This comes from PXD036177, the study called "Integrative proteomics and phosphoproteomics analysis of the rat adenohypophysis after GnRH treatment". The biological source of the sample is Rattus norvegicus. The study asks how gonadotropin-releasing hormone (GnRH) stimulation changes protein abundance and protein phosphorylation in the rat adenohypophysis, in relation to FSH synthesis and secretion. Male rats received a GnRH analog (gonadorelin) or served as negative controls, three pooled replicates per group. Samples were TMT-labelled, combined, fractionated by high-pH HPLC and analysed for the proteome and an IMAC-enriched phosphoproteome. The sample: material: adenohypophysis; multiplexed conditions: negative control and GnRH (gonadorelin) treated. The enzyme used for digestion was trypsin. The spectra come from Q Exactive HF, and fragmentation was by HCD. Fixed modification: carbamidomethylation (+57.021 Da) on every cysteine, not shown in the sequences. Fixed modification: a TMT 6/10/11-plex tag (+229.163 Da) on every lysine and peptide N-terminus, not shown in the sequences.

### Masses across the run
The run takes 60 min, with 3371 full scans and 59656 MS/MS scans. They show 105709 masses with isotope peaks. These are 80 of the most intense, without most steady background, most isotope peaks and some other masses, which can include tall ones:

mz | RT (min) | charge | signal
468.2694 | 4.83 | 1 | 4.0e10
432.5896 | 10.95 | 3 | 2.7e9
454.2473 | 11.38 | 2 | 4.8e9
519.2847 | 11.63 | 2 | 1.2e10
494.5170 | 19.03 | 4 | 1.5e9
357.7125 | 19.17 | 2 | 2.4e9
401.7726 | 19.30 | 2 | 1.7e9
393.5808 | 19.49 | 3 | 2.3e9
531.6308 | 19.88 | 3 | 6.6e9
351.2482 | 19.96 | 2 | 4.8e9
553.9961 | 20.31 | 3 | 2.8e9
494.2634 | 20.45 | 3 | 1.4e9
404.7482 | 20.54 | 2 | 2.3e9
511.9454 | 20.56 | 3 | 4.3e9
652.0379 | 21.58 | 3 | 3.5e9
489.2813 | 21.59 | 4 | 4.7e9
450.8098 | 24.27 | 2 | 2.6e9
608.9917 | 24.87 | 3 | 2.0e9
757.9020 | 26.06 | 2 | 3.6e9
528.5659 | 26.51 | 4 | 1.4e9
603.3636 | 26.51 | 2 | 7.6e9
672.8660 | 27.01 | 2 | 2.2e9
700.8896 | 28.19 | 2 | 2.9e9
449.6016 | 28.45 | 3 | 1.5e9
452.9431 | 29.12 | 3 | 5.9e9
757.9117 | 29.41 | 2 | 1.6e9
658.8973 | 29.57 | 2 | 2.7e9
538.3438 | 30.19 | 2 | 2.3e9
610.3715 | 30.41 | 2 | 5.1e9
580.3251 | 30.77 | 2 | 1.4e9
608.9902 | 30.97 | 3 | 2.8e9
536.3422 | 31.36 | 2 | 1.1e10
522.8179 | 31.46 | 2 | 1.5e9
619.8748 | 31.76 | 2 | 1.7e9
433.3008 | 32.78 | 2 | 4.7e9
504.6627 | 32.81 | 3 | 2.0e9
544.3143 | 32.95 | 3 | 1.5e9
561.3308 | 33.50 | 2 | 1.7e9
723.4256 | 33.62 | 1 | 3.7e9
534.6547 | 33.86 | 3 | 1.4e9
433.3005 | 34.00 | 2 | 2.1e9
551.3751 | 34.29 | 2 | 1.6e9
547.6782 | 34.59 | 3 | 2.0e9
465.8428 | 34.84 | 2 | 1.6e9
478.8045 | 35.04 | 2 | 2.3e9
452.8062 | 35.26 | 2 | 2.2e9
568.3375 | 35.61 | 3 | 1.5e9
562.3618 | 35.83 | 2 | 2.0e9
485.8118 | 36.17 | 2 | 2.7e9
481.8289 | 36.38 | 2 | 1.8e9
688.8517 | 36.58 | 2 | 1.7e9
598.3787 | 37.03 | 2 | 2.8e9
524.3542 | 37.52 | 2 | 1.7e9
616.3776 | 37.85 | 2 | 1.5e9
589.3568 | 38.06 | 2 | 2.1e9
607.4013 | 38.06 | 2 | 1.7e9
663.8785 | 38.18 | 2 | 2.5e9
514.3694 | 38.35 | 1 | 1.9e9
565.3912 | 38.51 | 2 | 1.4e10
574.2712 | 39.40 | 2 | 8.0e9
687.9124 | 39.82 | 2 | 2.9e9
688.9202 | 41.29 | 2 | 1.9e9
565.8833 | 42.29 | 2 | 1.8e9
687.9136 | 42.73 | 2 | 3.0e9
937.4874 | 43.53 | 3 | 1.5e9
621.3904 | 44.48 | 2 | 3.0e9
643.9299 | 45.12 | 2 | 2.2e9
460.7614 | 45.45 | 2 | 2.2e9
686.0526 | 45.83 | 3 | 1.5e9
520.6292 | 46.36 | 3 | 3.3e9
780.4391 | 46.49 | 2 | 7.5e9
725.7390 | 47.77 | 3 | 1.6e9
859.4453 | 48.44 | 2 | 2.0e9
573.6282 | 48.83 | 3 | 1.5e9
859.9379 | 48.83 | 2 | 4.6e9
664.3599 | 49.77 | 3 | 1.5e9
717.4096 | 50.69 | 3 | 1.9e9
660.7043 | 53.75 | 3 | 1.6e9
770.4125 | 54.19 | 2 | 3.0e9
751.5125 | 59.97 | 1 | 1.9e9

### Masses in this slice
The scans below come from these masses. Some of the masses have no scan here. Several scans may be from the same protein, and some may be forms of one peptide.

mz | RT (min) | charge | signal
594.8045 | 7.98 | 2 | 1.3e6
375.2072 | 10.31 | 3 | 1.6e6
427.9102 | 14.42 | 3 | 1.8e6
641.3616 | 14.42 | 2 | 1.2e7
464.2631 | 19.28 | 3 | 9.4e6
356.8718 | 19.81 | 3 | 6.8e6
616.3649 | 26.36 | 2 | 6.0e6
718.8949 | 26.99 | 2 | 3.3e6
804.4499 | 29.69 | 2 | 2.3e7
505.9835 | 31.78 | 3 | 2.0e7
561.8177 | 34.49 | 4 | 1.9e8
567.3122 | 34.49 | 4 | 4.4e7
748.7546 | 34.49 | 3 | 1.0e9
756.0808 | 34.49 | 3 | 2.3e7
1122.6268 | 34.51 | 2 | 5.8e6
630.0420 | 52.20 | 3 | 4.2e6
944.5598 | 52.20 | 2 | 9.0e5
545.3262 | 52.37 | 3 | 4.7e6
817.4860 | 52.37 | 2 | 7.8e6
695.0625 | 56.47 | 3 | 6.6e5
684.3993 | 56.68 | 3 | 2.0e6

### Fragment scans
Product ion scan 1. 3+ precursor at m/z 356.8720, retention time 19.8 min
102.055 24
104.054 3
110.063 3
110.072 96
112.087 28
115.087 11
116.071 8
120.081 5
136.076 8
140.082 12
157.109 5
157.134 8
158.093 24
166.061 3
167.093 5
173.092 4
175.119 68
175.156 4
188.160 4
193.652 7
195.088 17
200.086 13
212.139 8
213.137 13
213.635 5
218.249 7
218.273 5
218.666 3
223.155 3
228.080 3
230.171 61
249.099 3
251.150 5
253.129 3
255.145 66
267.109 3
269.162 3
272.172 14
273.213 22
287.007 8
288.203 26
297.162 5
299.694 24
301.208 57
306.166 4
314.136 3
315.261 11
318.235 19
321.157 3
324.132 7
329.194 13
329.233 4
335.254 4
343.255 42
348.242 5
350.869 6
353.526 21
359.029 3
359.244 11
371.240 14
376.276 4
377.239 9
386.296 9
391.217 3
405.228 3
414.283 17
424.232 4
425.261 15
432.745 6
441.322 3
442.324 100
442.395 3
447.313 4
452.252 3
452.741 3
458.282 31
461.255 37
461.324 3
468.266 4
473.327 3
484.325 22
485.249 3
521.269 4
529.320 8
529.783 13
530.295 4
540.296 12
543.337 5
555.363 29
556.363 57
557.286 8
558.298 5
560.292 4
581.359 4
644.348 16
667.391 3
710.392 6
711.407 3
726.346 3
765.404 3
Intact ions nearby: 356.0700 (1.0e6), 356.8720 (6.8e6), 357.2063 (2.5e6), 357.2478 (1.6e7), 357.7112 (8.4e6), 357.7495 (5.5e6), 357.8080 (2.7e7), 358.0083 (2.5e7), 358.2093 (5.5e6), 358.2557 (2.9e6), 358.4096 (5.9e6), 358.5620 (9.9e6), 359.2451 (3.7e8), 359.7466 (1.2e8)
Candidates: {"LDADHLR": "99%"}
Fragment ions:
110.072: imm H
112.087: imm R-NH3
157.109: y1-H2O
158.093: y1-NH3
175.119: y1
213.137: y3^2
230.171: tag ion
288.203: y2
297.162: y5-H2O^2
306.166: y5^2
315.261: a1
324.132: internal ADH
343.255: b1
350.869: p-H2O^3
425.261: y3
458.282: b2
529.320: b3
540.296: y4
644.348: b4
726.346: y6

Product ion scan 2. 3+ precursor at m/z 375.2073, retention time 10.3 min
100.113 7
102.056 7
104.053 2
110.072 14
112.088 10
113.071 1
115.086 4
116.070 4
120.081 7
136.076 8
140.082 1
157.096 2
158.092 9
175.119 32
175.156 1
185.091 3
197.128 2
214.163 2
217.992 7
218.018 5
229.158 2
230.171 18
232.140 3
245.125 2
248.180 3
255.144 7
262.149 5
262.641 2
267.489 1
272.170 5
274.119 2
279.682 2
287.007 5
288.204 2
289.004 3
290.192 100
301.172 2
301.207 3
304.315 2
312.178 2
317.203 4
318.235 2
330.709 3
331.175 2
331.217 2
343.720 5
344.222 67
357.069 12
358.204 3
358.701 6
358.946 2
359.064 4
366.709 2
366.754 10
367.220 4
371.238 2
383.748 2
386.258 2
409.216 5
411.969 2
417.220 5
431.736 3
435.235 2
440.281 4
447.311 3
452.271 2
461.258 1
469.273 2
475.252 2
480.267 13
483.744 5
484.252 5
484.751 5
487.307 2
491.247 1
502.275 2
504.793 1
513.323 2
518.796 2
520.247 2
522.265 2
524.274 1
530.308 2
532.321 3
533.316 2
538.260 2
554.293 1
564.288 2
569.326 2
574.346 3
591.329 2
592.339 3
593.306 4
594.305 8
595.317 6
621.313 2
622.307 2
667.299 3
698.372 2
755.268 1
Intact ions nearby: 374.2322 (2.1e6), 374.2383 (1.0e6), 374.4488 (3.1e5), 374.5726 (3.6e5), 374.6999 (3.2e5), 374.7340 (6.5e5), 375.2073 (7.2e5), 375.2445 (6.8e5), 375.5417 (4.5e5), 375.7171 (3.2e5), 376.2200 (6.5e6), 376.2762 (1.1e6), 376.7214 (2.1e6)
Candidates: {"AREEFSR": "99%"}
Fragment ions:
102.056: imm E
112.088: imm R-NH3
120.081: imm F
158.092: y1-NH3
175.119: y1
229.158: b2^2
230.171: tag ion
245.125: y2-NH3
262.149: y2
301.207: b1
358.204: b4^2
409.216: y3
431.736: b5^2
440.281: b2-NH3
475.252: b6^2
520.247: y4-H2O
538.260: y4
569.326: b3-NH3
667.299: y5
698.372: b4-NH3

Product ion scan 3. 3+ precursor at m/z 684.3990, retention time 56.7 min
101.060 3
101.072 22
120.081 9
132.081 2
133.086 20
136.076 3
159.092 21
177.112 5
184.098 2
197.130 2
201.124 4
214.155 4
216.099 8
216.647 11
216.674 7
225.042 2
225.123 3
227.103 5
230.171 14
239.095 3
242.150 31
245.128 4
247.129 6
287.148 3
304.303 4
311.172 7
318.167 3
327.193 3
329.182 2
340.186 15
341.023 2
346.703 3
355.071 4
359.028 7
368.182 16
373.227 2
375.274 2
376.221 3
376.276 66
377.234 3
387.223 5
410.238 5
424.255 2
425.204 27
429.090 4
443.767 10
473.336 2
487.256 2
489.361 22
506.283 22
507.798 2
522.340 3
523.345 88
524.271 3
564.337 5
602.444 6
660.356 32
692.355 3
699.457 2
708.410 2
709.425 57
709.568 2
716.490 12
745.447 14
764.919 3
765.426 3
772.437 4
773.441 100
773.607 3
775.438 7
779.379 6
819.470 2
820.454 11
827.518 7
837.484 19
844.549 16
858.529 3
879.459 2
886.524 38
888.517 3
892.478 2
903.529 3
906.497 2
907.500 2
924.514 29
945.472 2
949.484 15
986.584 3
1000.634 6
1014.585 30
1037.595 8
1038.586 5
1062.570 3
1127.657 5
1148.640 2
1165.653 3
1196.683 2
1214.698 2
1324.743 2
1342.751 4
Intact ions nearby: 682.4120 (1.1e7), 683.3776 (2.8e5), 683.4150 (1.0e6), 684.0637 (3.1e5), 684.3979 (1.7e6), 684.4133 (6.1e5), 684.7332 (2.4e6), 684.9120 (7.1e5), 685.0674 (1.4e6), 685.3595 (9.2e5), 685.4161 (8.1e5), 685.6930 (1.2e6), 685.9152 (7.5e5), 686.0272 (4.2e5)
Candidates: {"FEPGILQLSQWFK": "99%"}
Fragment ions:
101.072: imm Q
120.081: imm F
159.092: imm W
201.124: internal LS
214.155: internal LQ-CO
216.099: internal SQ
227.103: internal EP
230.171: tag ion
242.150: internal LQ
311.172: internal QLS-H2O
329.182: internal QLS
346.703: y3-NH3^2
376.276: y1
506.283: b2
523.345: y2
660.356: b4
709.425: y3
745.447: a5
773.441: b5
819.470: y4-H2O
820.454: y4-NH3
837.484: y4
858.529: a6
886.524: b6
906.497: y5-H2O
907.500: y5-H2O+i
924.514: y5
986.584: a7
1014.585: b7
1037.595: y6
1127.657: b8
1148.640: y7-NH3
1165.653: y7
1196.683: b9-H2O
1214.698: b9
1324.743: b10-H2O
1342.751: b10

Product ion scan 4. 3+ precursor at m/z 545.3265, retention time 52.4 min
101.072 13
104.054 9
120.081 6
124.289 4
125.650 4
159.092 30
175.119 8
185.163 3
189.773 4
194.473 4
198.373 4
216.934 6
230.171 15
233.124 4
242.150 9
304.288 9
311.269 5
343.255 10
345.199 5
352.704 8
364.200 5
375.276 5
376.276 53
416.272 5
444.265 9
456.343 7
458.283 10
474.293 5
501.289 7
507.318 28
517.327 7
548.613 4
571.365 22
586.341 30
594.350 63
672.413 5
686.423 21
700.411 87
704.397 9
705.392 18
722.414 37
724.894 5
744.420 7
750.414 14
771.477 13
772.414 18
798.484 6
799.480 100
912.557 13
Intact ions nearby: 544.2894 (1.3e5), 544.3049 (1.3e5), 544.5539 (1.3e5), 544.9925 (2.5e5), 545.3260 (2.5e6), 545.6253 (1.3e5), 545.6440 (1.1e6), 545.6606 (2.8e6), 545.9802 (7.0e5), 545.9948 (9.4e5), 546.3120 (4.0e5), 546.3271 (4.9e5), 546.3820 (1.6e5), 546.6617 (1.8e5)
Candidates: {"LLDEVIQSMK": "99%"}
Fragment ions:
101.072: imm Q
104.054: imm M
230.171: tag ion
242.150: internal IQ
343.255: b1
352.704: y4-H2O^2
376.276: y1
456.343: b2
507.318: y2
571.365: b3
594.350: y3
672.413: a4
700.411: b4
704.397: y4-H2O
705.392: y4-NH3
722.414: y4
799.480: b5
912.557: b6

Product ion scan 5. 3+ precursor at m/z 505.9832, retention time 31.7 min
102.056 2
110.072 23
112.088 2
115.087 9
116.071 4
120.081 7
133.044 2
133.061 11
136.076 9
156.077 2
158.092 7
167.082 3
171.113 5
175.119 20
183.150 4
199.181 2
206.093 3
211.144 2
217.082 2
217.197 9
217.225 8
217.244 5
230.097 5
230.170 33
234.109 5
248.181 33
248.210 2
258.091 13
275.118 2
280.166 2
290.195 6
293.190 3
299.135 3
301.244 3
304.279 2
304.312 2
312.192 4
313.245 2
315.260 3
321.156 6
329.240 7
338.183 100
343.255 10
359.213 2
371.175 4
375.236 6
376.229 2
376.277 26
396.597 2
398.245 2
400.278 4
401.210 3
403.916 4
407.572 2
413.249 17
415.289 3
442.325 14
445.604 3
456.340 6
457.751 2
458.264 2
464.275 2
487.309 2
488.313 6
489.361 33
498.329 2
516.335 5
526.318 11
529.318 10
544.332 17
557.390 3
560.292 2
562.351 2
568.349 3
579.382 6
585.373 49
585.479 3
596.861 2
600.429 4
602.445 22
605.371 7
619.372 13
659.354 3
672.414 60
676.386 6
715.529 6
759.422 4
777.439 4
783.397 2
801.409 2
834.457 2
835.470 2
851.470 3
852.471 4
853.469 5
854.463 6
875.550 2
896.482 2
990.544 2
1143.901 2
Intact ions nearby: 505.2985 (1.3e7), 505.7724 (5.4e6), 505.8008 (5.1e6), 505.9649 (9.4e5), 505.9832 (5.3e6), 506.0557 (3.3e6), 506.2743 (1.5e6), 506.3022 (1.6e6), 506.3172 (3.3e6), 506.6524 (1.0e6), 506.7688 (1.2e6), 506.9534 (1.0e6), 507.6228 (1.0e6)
Candidates: {"LCSPNLLIK": "90%"}
Fragment ions:
133.044: imm C(cam)
230.170: tag ion
315.260: a1
343.255: b1
376.277: y1
415.289: y5^2
489.361: y2
498.329: y7-H2O^2
602.445: y3
715.529: y4
783.397: b5-H2O
801.409: b5
896.482: b6-H2O

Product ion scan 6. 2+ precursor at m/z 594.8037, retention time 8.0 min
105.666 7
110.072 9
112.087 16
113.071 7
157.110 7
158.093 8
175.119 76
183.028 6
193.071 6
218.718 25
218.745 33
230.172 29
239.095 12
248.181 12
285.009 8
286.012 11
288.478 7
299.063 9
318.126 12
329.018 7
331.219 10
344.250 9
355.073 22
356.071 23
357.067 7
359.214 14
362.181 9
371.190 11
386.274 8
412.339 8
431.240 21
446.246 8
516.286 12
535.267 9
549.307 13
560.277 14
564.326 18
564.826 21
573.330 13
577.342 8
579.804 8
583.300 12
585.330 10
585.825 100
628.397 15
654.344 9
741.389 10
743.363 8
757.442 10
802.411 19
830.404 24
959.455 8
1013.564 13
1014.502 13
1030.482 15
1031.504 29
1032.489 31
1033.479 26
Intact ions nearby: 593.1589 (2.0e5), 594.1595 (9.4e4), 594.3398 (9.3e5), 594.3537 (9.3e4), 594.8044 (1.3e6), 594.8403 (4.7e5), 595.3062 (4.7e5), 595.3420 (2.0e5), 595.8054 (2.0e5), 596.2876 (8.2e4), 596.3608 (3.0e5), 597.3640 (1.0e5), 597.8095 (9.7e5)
Candidates: {"ESHASICR": "80%"}
Fragment ions:
110.072: imm H
112.087: imm R-NH3
157.110: y1-H2O
158.093: y1-NH3
175.119: y1
230.172: tag ion
318.126: y2-NH3
331.219: a1
359.214: b1
362.181: b5-H2O^2
371.190: b5^2
446.246: b2
535.267: y4
583.300: b3
654.344: b4
743.363: y6
830.404: y7
1014.502: b7

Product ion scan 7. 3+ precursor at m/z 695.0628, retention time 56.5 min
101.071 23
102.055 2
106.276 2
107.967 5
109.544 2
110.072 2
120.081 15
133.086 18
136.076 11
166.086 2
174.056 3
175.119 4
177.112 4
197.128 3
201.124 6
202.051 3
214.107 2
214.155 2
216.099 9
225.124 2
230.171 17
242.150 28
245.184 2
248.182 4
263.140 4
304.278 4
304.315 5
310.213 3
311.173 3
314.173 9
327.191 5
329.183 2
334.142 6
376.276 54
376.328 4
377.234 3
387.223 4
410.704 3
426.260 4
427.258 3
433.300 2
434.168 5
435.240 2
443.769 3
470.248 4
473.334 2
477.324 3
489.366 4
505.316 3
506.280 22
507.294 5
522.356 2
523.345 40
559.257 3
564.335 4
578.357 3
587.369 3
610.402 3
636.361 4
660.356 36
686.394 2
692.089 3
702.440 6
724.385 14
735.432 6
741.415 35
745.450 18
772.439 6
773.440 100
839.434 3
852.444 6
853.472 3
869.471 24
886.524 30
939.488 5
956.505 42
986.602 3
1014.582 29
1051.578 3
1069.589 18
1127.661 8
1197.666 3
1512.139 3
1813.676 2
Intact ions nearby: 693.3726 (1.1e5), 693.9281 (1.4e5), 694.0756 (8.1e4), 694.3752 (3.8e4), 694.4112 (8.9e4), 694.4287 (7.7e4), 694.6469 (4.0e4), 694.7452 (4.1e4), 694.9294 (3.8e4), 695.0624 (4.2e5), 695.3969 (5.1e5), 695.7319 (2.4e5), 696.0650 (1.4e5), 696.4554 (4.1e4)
Relative to scan 3, this peptide measures about 31.99 Da heavier. Recurring here: scan 3's b2, b4, b5, b6, b7, b8, y1 and y2. Moved by the same mass: that scan's y3 to 741.415, y4 to 869.471, y5 to 956.505, y6 to 1069.589.
Candidates: {"FEPGILQLSQW[Dioxidation]FK": "90%"}
Fragment ions:
101.071: imm Q
102.055: imm E
120.081: imm F
201.124: internal LS
214.155: internal LQ-CO
216.099: internal SQ
230.171: tag ion
242.150: internal LQ
311.173: internal QLS-H2O
329.183: internal QLS
376.276: y1
377.234: b1
434.168: internal SQW[Dioxidation]
435.240: y4^2
470.248: y5-NH3^2
506.280: b2
523.345: y2
660.356: b4
724.385: y3-NH3
741.415: y3
745.450: a5
773.440: b5
852.444: y4-NH3
869.471: y4
886.524: b6
956.505: y5
1014.582: b7
1051.578: y6-H2O
1069.589: y6
1127.661: b8

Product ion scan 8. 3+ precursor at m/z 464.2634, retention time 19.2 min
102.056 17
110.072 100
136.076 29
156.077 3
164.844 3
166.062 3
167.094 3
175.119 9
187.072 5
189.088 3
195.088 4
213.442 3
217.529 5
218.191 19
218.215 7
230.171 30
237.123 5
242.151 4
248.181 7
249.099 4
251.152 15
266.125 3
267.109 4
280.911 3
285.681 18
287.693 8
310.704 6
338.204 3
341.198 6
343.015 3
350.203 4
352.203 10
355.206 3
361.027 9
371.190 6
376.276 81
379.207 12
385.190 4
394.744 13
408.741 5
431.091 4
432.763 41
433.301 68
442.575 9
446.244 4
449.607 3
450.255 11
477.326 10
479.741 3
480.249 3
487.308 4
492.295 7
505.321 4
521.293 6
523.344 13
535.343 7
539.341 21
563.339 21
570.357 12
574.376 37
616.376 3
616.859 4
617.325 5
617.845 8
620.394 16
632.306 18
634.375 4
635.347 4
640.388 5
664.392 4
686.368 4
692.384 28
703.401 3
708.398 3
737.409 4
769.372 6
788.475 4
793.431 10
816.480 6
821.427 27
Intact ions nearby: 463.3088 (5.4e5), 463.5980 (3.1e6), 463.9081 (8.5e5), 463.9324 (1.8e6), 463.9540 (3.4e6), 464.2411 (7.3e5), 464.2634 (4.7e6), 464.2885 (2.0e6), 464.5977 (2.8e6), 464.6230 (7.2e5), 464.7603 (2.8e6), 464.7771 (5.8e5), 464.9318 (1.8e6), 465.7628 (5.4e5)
Candidates: {"YGIEEHGK": "99%"}
Fragment ions:
102.056: imm E
110.072: imm H
136.076: imm Y
167.094: internal HG-CO
195.088: internal HG
230.171: tag ion
249.099: internal EH-H2O
267.109: internal EH
285.681: y3^2
341.198: y4-H2O^2
350.203: y4^2
376.276: y1
433.301: y2
450.255: b2
479.741: b6^2
535.343: a3
563.339: b3
570.357: y3
692.384: b4
793.431: a5
821.427: b5

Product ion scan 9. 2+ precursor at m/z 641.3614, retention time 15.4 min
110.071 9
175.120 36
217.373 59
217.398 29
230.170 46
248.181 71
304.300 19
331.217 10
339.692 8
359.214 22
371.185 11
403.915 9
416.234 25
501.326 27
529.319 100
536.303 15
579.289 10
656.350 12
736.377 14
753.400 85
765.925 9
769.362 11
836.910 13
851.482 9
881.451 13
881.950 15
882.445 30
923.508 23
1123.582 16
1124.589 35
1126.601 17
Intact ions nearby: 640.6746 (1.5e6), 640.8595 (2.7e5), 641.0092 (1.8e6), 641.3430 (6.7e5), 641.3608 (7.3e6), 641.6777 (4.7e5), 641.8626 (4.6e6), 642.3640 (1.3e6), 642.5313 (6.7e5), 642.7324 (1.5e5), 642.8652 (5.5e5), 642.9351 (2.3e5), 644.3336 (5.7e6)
Candidates: {"EGIPPQQQR": "99%"}
Fragment ions:
175.120: y1
230.170: tag ion
331.217: a1
359.214: b1
416.234: b2
501.326: a3
529.319: b3
579.289: internal PPQQQ
656.350: y5
736.377: y6-NH3
753.400: y6
851.482: b6
923.508: y8

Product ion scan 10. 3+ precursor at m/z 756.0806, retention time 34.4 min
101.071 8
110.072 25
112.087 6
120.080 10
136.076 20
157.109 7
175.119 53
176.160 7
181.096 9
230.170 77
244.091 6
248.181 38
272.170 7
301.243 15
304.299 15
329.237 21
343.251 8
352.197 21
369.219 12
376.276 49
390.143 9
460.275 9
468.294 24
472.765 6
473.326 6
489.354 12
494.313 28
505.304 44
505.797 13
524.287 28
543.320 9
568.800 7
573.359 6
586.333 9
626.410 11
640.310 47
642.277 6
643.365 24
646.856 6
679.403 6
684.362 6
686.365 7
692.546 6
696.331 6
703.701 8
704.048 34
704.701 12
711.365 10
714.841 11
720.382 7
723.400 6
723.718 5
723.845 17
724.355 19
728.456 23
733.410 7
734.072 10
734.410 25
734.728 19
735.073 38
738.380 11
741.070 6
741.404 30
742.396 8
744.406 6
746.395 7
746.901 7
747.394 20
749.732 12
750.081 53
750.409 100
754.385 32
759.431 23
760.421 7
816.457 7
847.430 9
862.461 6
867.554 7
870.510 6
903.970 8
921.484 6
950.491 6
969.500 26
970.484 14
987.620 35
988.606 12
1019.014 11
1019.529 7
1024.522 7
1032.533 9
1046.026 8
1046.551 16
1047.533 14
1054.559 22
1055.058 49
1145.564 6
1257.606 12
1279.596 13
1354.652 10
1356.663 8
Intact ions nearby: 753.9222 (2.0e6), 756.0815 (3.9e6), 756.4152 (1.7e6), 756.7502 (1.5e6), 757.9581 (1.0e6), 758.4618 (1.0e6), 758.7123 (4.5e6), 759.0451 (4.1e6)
Candidates: {"VMLGETNPADSKPGTIR with a sodium ion in place of a proton (+21.982 Da) (unlocalised)": "90%"}
Fragment ions:
112.087: imm R-NH3
157.109: y1-H2O
175.119: y1
230.170: tag ion
272.170: y5^2
301.243: a1
329.237: b1
460.275: b2
494.313: y7^2
543.320: y5
573.359: b3
646.856: y10^2
741.404: b5-H2O
750.081: p-H2O^3
750.409: p-NH3^3
759.431: b5
847.430: y14^2
862.461: b12^2
903.970: y15^2
969.500: y16^2
987.620: y7
1046.551: b16^2
1054.559: b8-NH3
1279.596: b10

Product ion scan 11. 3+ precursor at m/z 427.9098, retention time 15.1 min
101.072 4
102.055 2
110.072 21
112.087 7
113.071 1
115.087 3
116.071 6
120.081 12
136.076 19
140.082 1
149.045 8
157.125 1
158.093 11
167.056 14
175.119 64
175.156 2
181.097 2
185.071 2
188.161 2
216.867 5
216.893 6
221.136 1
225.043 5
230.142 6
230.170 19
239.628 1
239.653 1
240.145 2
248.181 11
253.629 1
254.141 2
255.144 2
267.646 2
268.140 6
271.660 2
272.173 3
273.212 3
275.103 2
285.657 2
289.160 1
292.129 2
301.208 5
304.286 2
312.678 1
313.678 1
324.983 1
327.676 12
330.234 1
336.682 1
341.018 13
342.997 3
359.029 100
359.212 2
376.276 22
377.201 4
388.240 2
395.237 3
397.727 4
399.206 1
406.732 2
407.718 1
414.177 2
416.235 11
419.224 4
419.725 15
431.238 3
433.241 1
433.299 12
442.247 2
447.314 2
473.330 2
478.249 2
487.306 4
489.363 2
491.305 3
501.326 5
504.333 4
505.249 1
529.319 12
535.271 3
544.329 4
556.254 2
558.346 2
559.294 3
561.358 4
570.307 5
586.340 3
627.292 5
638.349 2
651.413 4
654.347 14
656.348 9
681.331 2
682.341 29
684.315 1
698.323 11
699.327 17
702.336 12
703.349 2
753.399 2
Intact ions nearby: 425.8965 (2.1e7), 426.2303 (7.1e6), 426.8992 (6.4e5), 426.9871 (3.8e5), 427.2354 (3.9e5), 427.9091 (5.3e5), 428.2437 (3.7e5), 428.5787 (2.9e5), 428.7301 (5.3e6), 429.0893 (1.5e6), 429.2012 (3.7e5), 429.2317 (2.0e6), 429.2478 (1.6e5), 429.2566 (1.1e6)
Same neutral mass as scan 9, in a different charge state and at about the same time. Recurring here: that scan's b1, b2, b3, y1, y5 and y6.
Candidates: {"EGIPPQQQR": "99%"}
Fragment ions:
101.072: imm Q
102.055: imm E
112.087: imm R-NH3
158.093: y1-NH3
175.119: y1
230.170: tag ion
359.212: b1
377.201: y6^2
388.240: a2
416.235: b2
431.238: y3
501.326: a3
529.319: b3
559.294: y4
656.348: y5
753.399: y6

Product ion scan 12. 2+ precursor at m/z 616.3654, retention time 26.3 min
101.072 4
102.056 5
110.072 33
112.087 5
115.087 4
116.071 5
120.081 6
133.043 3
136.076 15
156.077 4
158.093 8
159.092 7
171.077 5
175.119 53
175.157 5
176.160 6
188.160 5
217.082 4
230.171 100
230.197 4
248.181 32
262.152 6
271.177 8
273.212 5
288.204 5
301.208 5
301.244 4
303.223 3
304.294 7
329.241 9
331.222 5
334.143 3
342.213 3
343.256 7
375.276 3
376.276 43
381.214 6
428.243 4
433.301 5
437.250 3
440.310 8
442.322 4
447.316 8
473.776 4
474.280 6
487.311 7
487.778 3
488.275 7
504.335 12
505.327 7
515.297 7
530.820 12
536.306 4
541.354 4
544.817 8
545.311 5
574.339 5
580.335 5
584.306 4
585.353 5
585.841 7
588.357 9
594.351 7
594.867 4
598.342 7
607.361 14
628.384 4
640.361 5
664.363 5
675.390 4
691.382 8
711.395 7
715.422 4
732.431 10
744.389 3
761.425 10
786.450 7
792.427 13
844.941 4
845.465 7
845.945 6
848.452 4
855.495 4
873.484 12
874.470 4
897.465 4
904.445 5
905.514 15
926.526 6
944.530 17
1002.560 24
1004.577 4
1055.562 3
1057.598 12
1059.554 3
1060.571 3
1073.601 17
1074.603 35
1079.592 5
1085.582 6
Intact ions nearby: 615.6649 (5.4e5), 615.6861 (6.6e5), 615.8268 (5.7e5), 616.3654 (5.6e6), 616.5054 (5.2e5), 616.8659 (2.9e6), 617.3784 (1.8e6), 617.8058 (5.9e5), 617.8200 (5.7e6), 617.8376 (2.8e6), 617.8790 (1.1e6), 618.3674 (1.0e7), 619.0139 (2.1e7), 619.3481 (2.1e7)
Candidates: {"PLTSSASAIR": "99%"}
Fragment ions:
112.087: imm R-NH3
158.093: y1-NH3
175.119: y1
230.171: tag ion
271.177: y2-NH3
288.204: y2
342.213: y3-NH3
440.310: b2
541.354: b3
607.361: p-H2O^2
628.384: b4
691.382: y7
715.422: b5
786.450: b6
792.427: y8
873.484: b7
905.514: y9
926.526: b8-H2O
944.530: b8
1057.598: b9

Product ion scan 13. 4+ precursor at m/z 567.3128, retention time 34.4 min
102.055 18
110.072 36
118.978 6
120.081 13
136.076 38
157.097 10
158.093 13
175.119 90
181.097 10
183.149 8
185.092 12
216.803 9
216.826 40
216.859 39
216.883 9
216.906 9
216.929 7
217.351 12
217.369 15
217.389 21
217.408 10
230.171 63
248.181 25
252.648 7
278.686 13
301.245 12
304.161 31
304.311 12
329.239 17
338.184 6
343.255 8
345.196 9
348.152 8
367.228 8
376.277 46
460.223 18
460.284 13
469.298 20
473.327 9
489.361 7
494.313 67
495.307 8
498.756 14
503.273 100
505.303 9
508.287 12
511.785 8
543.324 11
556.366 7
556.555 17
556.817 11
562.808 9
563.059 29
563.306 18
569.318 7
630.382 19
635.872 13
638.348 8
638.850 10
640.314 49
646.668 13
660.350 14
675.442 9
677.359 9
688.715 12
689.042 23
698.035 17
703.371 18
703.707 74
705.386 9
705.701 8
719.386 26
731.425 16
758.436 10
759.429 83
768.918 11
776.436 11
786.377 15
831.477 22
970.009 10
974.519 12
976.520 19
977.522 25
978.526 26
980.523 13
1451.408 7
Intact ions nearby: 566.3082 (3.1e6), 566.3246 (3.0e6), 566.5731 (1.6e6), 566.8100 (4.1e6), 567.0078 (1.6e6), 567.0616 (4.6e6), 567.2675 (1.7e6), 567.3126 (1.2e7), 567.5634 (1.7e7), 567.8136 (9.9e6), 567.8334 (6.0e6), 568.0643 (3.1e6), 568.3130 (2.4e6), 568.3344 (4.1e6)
Same neutral mass as scan 10, in a different charge state and at about the same time. Recurring here: that scan's b1, b2, b5, y1, y5 and y7^2.
Candidates: {"VMLGETNPADSKPGTIR with a sodium ion in place of a proton (+21.982 Da); the site is not settled": "90%"}
Fragment ions:
102.055: imm E
158.093: y1-NH3
175.119: y1
230.171: tag ion
301.245: a1
329.239: b1
460.284: b2
494.313: y7^2
503.273: y12^3
543.324: y5
562.808: y8^2
563.059: p-NH3^4
563.306: p-NH3^4+i
630.382: b4
638.348: y10-NH3^2
638.850: y10-NH3^2+i
646.668: y16^3
759.429: b5
974.519: b7

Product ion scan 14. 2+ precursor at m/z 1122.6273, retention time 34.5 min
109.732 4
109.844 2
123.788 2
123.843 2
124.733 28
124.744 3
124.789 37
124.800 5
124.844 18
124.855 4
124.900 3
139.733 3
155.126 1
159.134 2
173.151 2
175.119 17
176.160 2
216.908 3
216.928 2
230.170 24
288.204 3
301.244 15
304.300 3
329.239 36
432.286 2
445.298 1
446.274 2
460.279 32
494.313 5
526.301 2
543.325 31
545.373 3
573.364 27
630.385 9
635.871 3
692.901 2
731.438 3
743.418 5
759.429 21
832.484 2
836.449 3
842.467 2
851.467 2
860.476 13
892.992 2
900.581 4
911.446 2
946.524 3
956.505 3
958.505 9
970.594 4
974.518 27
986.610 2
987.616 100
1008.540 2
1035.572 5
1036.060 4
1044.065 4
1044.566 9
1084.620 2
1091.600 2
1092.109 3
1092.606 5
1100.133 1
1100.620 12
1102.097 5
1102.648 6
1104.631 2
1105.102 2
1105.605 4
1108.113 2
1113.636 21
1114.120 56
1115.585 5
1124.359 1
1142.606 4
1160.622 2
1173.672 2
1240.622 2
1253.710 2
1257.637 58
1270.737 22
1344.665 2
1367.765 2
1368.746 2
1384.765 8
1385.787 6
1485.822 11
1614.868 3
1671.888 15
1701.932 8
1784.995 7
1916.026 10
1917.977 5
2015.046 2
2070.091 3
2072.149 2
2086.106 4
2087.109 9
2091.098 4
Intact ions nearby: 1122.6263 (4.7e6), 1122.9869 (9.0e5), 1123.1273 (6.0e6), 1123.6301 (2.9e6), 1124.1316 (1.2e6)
Compared with scan 10, the neutral mass is about 21.98 Da lighter. Shared peaks include that scan's b1, b2, b3, b5, y1, y5 and y7. Moved by the same mass, divided by the ion's charge: scan 10's b10 to 1257.637, b12^2 to 851.467, b16^2 to 1035.572, y10^2 to 635.871, y14^2 to 836.449.
Candidates: {"VMLGETNPADSKPGTIR": "99%"}
Fragment ions:
175.119: y1
230.170: tag ion
288.204: y2
301.244: a1
329.239: b1
432.286: a2
445.298: internal SK
446.274: y4
460.279: b2
526.301: y5-NH3
543.325: y5
545.373: a3
573.364: b3
630.385: b4
635.871: y10^2
731.438: a5
743.418: y12^2
759.429: b5
832.484: a6
836.449: y14^2
842.467: b6-H2O
851.467: b12^2
860.476: b6
892.992: y15^2
900.581: y6
946.524: a7
956.505: b7-H2O
958.505: y16^2
970.594: y7-NH3
974.518: b7
987.616: y7
1035.572: b16^2
1102.648: y8
1114.120: p-NH3^2
1142.606: b9
1173.672: y9
1240.622: b10-NH3
1253.710: y10-NH3
1257.637: b10
1270.737: y10
1344.665: b11
1384.765: y11
1485.822: y12
1614.868: y13
1671.888: y14
1701.932: b12
1916.026: y16

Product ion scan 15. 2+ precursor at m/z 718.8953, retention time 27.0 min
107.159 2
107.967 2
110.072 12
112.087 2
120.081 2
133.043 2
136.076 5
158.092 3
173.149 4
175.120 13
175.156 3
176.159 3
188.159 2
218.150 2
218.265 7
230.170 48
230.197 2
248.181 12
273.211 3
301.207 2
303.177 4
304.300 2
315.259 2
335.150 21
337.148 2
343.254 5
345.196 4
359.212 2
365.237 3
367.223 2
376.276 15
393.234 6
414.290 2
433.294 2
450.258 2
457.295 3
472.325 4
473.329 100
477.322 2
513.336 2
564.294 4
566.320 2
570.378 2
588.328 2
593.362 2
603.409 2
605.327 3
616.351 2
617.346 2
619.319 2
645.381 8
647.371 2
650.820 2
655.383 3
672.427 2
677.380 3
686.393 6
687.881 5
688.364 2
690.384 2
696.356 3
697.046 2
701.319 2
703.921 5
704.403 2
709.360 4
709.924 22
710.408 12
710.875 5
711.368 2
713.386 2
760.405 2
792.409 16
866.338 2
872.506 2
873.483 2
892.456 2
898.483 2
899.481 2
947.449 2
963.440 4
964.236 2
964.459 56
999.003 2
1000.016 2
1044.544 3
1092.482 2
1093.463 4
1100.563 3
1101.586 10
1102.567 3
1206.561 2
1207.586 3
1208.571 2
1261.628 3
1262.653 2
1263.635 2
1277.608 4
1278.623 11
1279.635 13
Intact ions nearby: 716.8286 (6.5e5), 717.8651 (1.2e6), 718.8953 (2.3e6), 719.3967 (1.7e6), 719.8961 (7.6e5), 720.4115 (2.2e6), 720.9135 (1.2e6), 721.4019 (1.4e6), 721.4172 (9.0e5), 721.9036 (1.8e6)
Candidates: {"YGNLDGDPK": "99%"}
Fragment ions:
136.076: imm Y
230.170: tag ion
365.237: a1
376.276: y1
393.234: b1
450.258: b2
473.329: y2
564.294: b3
645.381: y4
677.380: b4
760.405: y5
792.409: b5
873.483: y6
947.449: b7-NH3
964.459: b7
1044.544: y8

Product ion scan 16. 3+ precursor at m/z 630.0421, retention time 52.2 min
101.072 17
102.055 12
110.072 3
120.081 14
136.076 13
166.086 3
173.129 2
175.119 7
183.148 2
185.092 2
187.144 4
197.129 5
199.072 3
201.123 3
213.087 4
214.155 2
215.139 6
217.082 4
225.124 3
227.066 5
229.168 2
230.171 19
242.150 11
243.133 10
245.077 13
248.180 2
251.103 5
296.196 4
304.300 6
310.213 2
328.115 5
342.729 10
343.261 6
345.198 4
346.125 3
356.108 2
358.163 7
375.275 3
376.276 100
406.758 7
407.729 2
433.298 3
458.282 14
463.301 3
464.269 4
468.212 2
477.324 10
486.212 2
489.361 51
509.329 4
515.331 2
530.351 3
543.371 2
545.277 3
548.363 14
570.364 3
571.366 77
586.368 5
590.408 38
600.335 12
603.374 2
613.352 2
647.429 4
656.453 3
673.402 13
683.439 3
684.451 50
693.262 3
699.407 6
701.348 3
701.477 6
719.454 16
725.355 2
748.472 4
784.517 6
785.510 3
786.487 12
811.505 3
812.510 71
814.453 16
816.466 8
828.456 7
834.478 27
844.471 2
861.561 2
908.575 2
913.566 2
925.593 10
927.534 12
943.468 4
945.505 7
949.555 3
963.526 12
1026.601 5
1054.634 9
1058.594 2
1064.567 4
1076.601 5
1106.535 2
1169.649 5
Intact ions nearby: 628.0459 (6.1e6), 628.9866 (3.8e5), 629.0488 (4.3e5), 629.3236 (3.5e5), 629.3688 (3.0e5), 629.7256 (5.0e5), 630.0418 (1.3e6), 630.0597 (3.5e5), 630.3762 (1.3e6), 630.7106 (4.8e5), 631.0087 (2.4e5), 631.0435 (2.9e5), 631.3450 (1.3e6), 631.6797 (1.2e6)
Candidates: {"DLLLQLEDETLK": "99%"}
Fragment ions:
101.072: imm Q
102.055: imm E
187.144: internal TL-CO
197.129: internal TL-H2O
214.155: internal LQ-CO
215.139: internal TL
217.082: internal ED-CO
225.124: internal LE-H2O
227.066: internal ED-H2O
230.171: tag ion
242.150: internal LQ
243.133: internal LE
245.077: internal ED
328.115: internal DET-H2O
345.198: b1
346.125: internal DET
358.163: internal LED
376.276: y1
458.282: b2
489.361: y2
543.371: a3
571.366: b3
590.408: y3
656.453: a4
684.451: b4
719.454: y4
784.517: a5
812.510: b5
816.466: y5-H2O
834.478: y5
908.575: b6-NH3
925.593: b6
945.505: y6-H2O
963.526: y6
1054.634: b7
1058.594: y7-H2O
1076.601: y7

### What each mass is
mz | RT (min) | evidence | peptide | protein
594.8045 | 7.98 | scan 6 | ESHASICR (uncertain) | Mtmr7, if the peptide is right
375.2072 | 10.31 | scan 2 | AREEFSR | Arap1
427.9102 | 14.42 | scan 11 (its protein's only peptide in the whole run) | EGIPPQQQR | Nedd8 (rests on one peptide)
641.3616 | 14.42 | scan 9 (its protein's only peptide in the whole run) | EGIPPQQQR | Nedd8 (rests on one peptide)
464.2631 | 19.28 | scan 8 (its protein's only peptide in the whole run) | YGIEEHGK | Gja1 (rests on one peptide)
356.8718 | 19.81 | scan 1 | LDADHLR | Arap1
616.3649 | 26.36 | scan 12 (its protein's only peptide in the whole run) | PLTSSASAIR | Phf14 (rests on one peptide)
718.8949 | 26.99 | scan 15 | YGNLDGDPK | Mtmr7
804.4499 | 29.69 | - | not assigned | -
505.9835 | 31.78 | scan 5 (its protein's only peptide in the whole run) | LCSPNLLIK | RCG25620 (A6I247) (rests on one peptide)
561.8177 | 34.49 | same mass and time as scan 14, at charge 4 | VMLGETNPADSKPGTIR | Nme2 (or a close relative)
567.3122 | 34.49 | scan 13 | VMLGETNPADSKPGTIR plus a sodium ion in place of a proton (+21.982 Da), site not determined | Nme2 (or a close relative)
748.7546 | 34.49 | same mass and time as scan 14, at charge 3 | VMLGETNPADSKPGTIR | Nme2 (or a close relative)
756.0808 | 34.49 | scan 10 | VMLGETNPADSKPGTIR with a sodium ion in place of a proton (+21.982 Da); the site is not settled | Nme2 (or a close relative)
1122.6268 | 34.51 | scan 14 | VMLGETNPADSKPGTIR | Nme2 (or a close relative)
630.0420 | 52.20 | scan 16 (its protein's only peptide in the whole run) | DLLLQLEDETLK | Apbb1 (rests on one peptide)
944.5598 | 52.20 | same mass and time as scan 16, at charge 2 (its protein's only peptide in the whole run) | DLLLQLEDETLK | Apbb1 (rests on one peptide)
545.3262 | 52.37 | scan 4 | LLDEVIQSMK | Exosc8
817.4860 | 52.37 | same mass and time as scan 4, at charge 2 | LLDEVIQSMK | Exosc8
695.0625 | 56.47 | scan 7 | FEPGILQLSQW[Dioxidation]FK | Ptgr2
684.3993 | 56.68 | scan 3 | FEPGILQLSQWFK | Ptgr2

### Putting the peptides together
- Scans 1 and 2: 2 peptides of Arf-GAP with Rho-GAP domain, ANK repeat and PH domain-containing protein 1 (Arap1, A0A8I6AQA1). These scans cover residues 355-361 and 769-775 of its 1454 residues.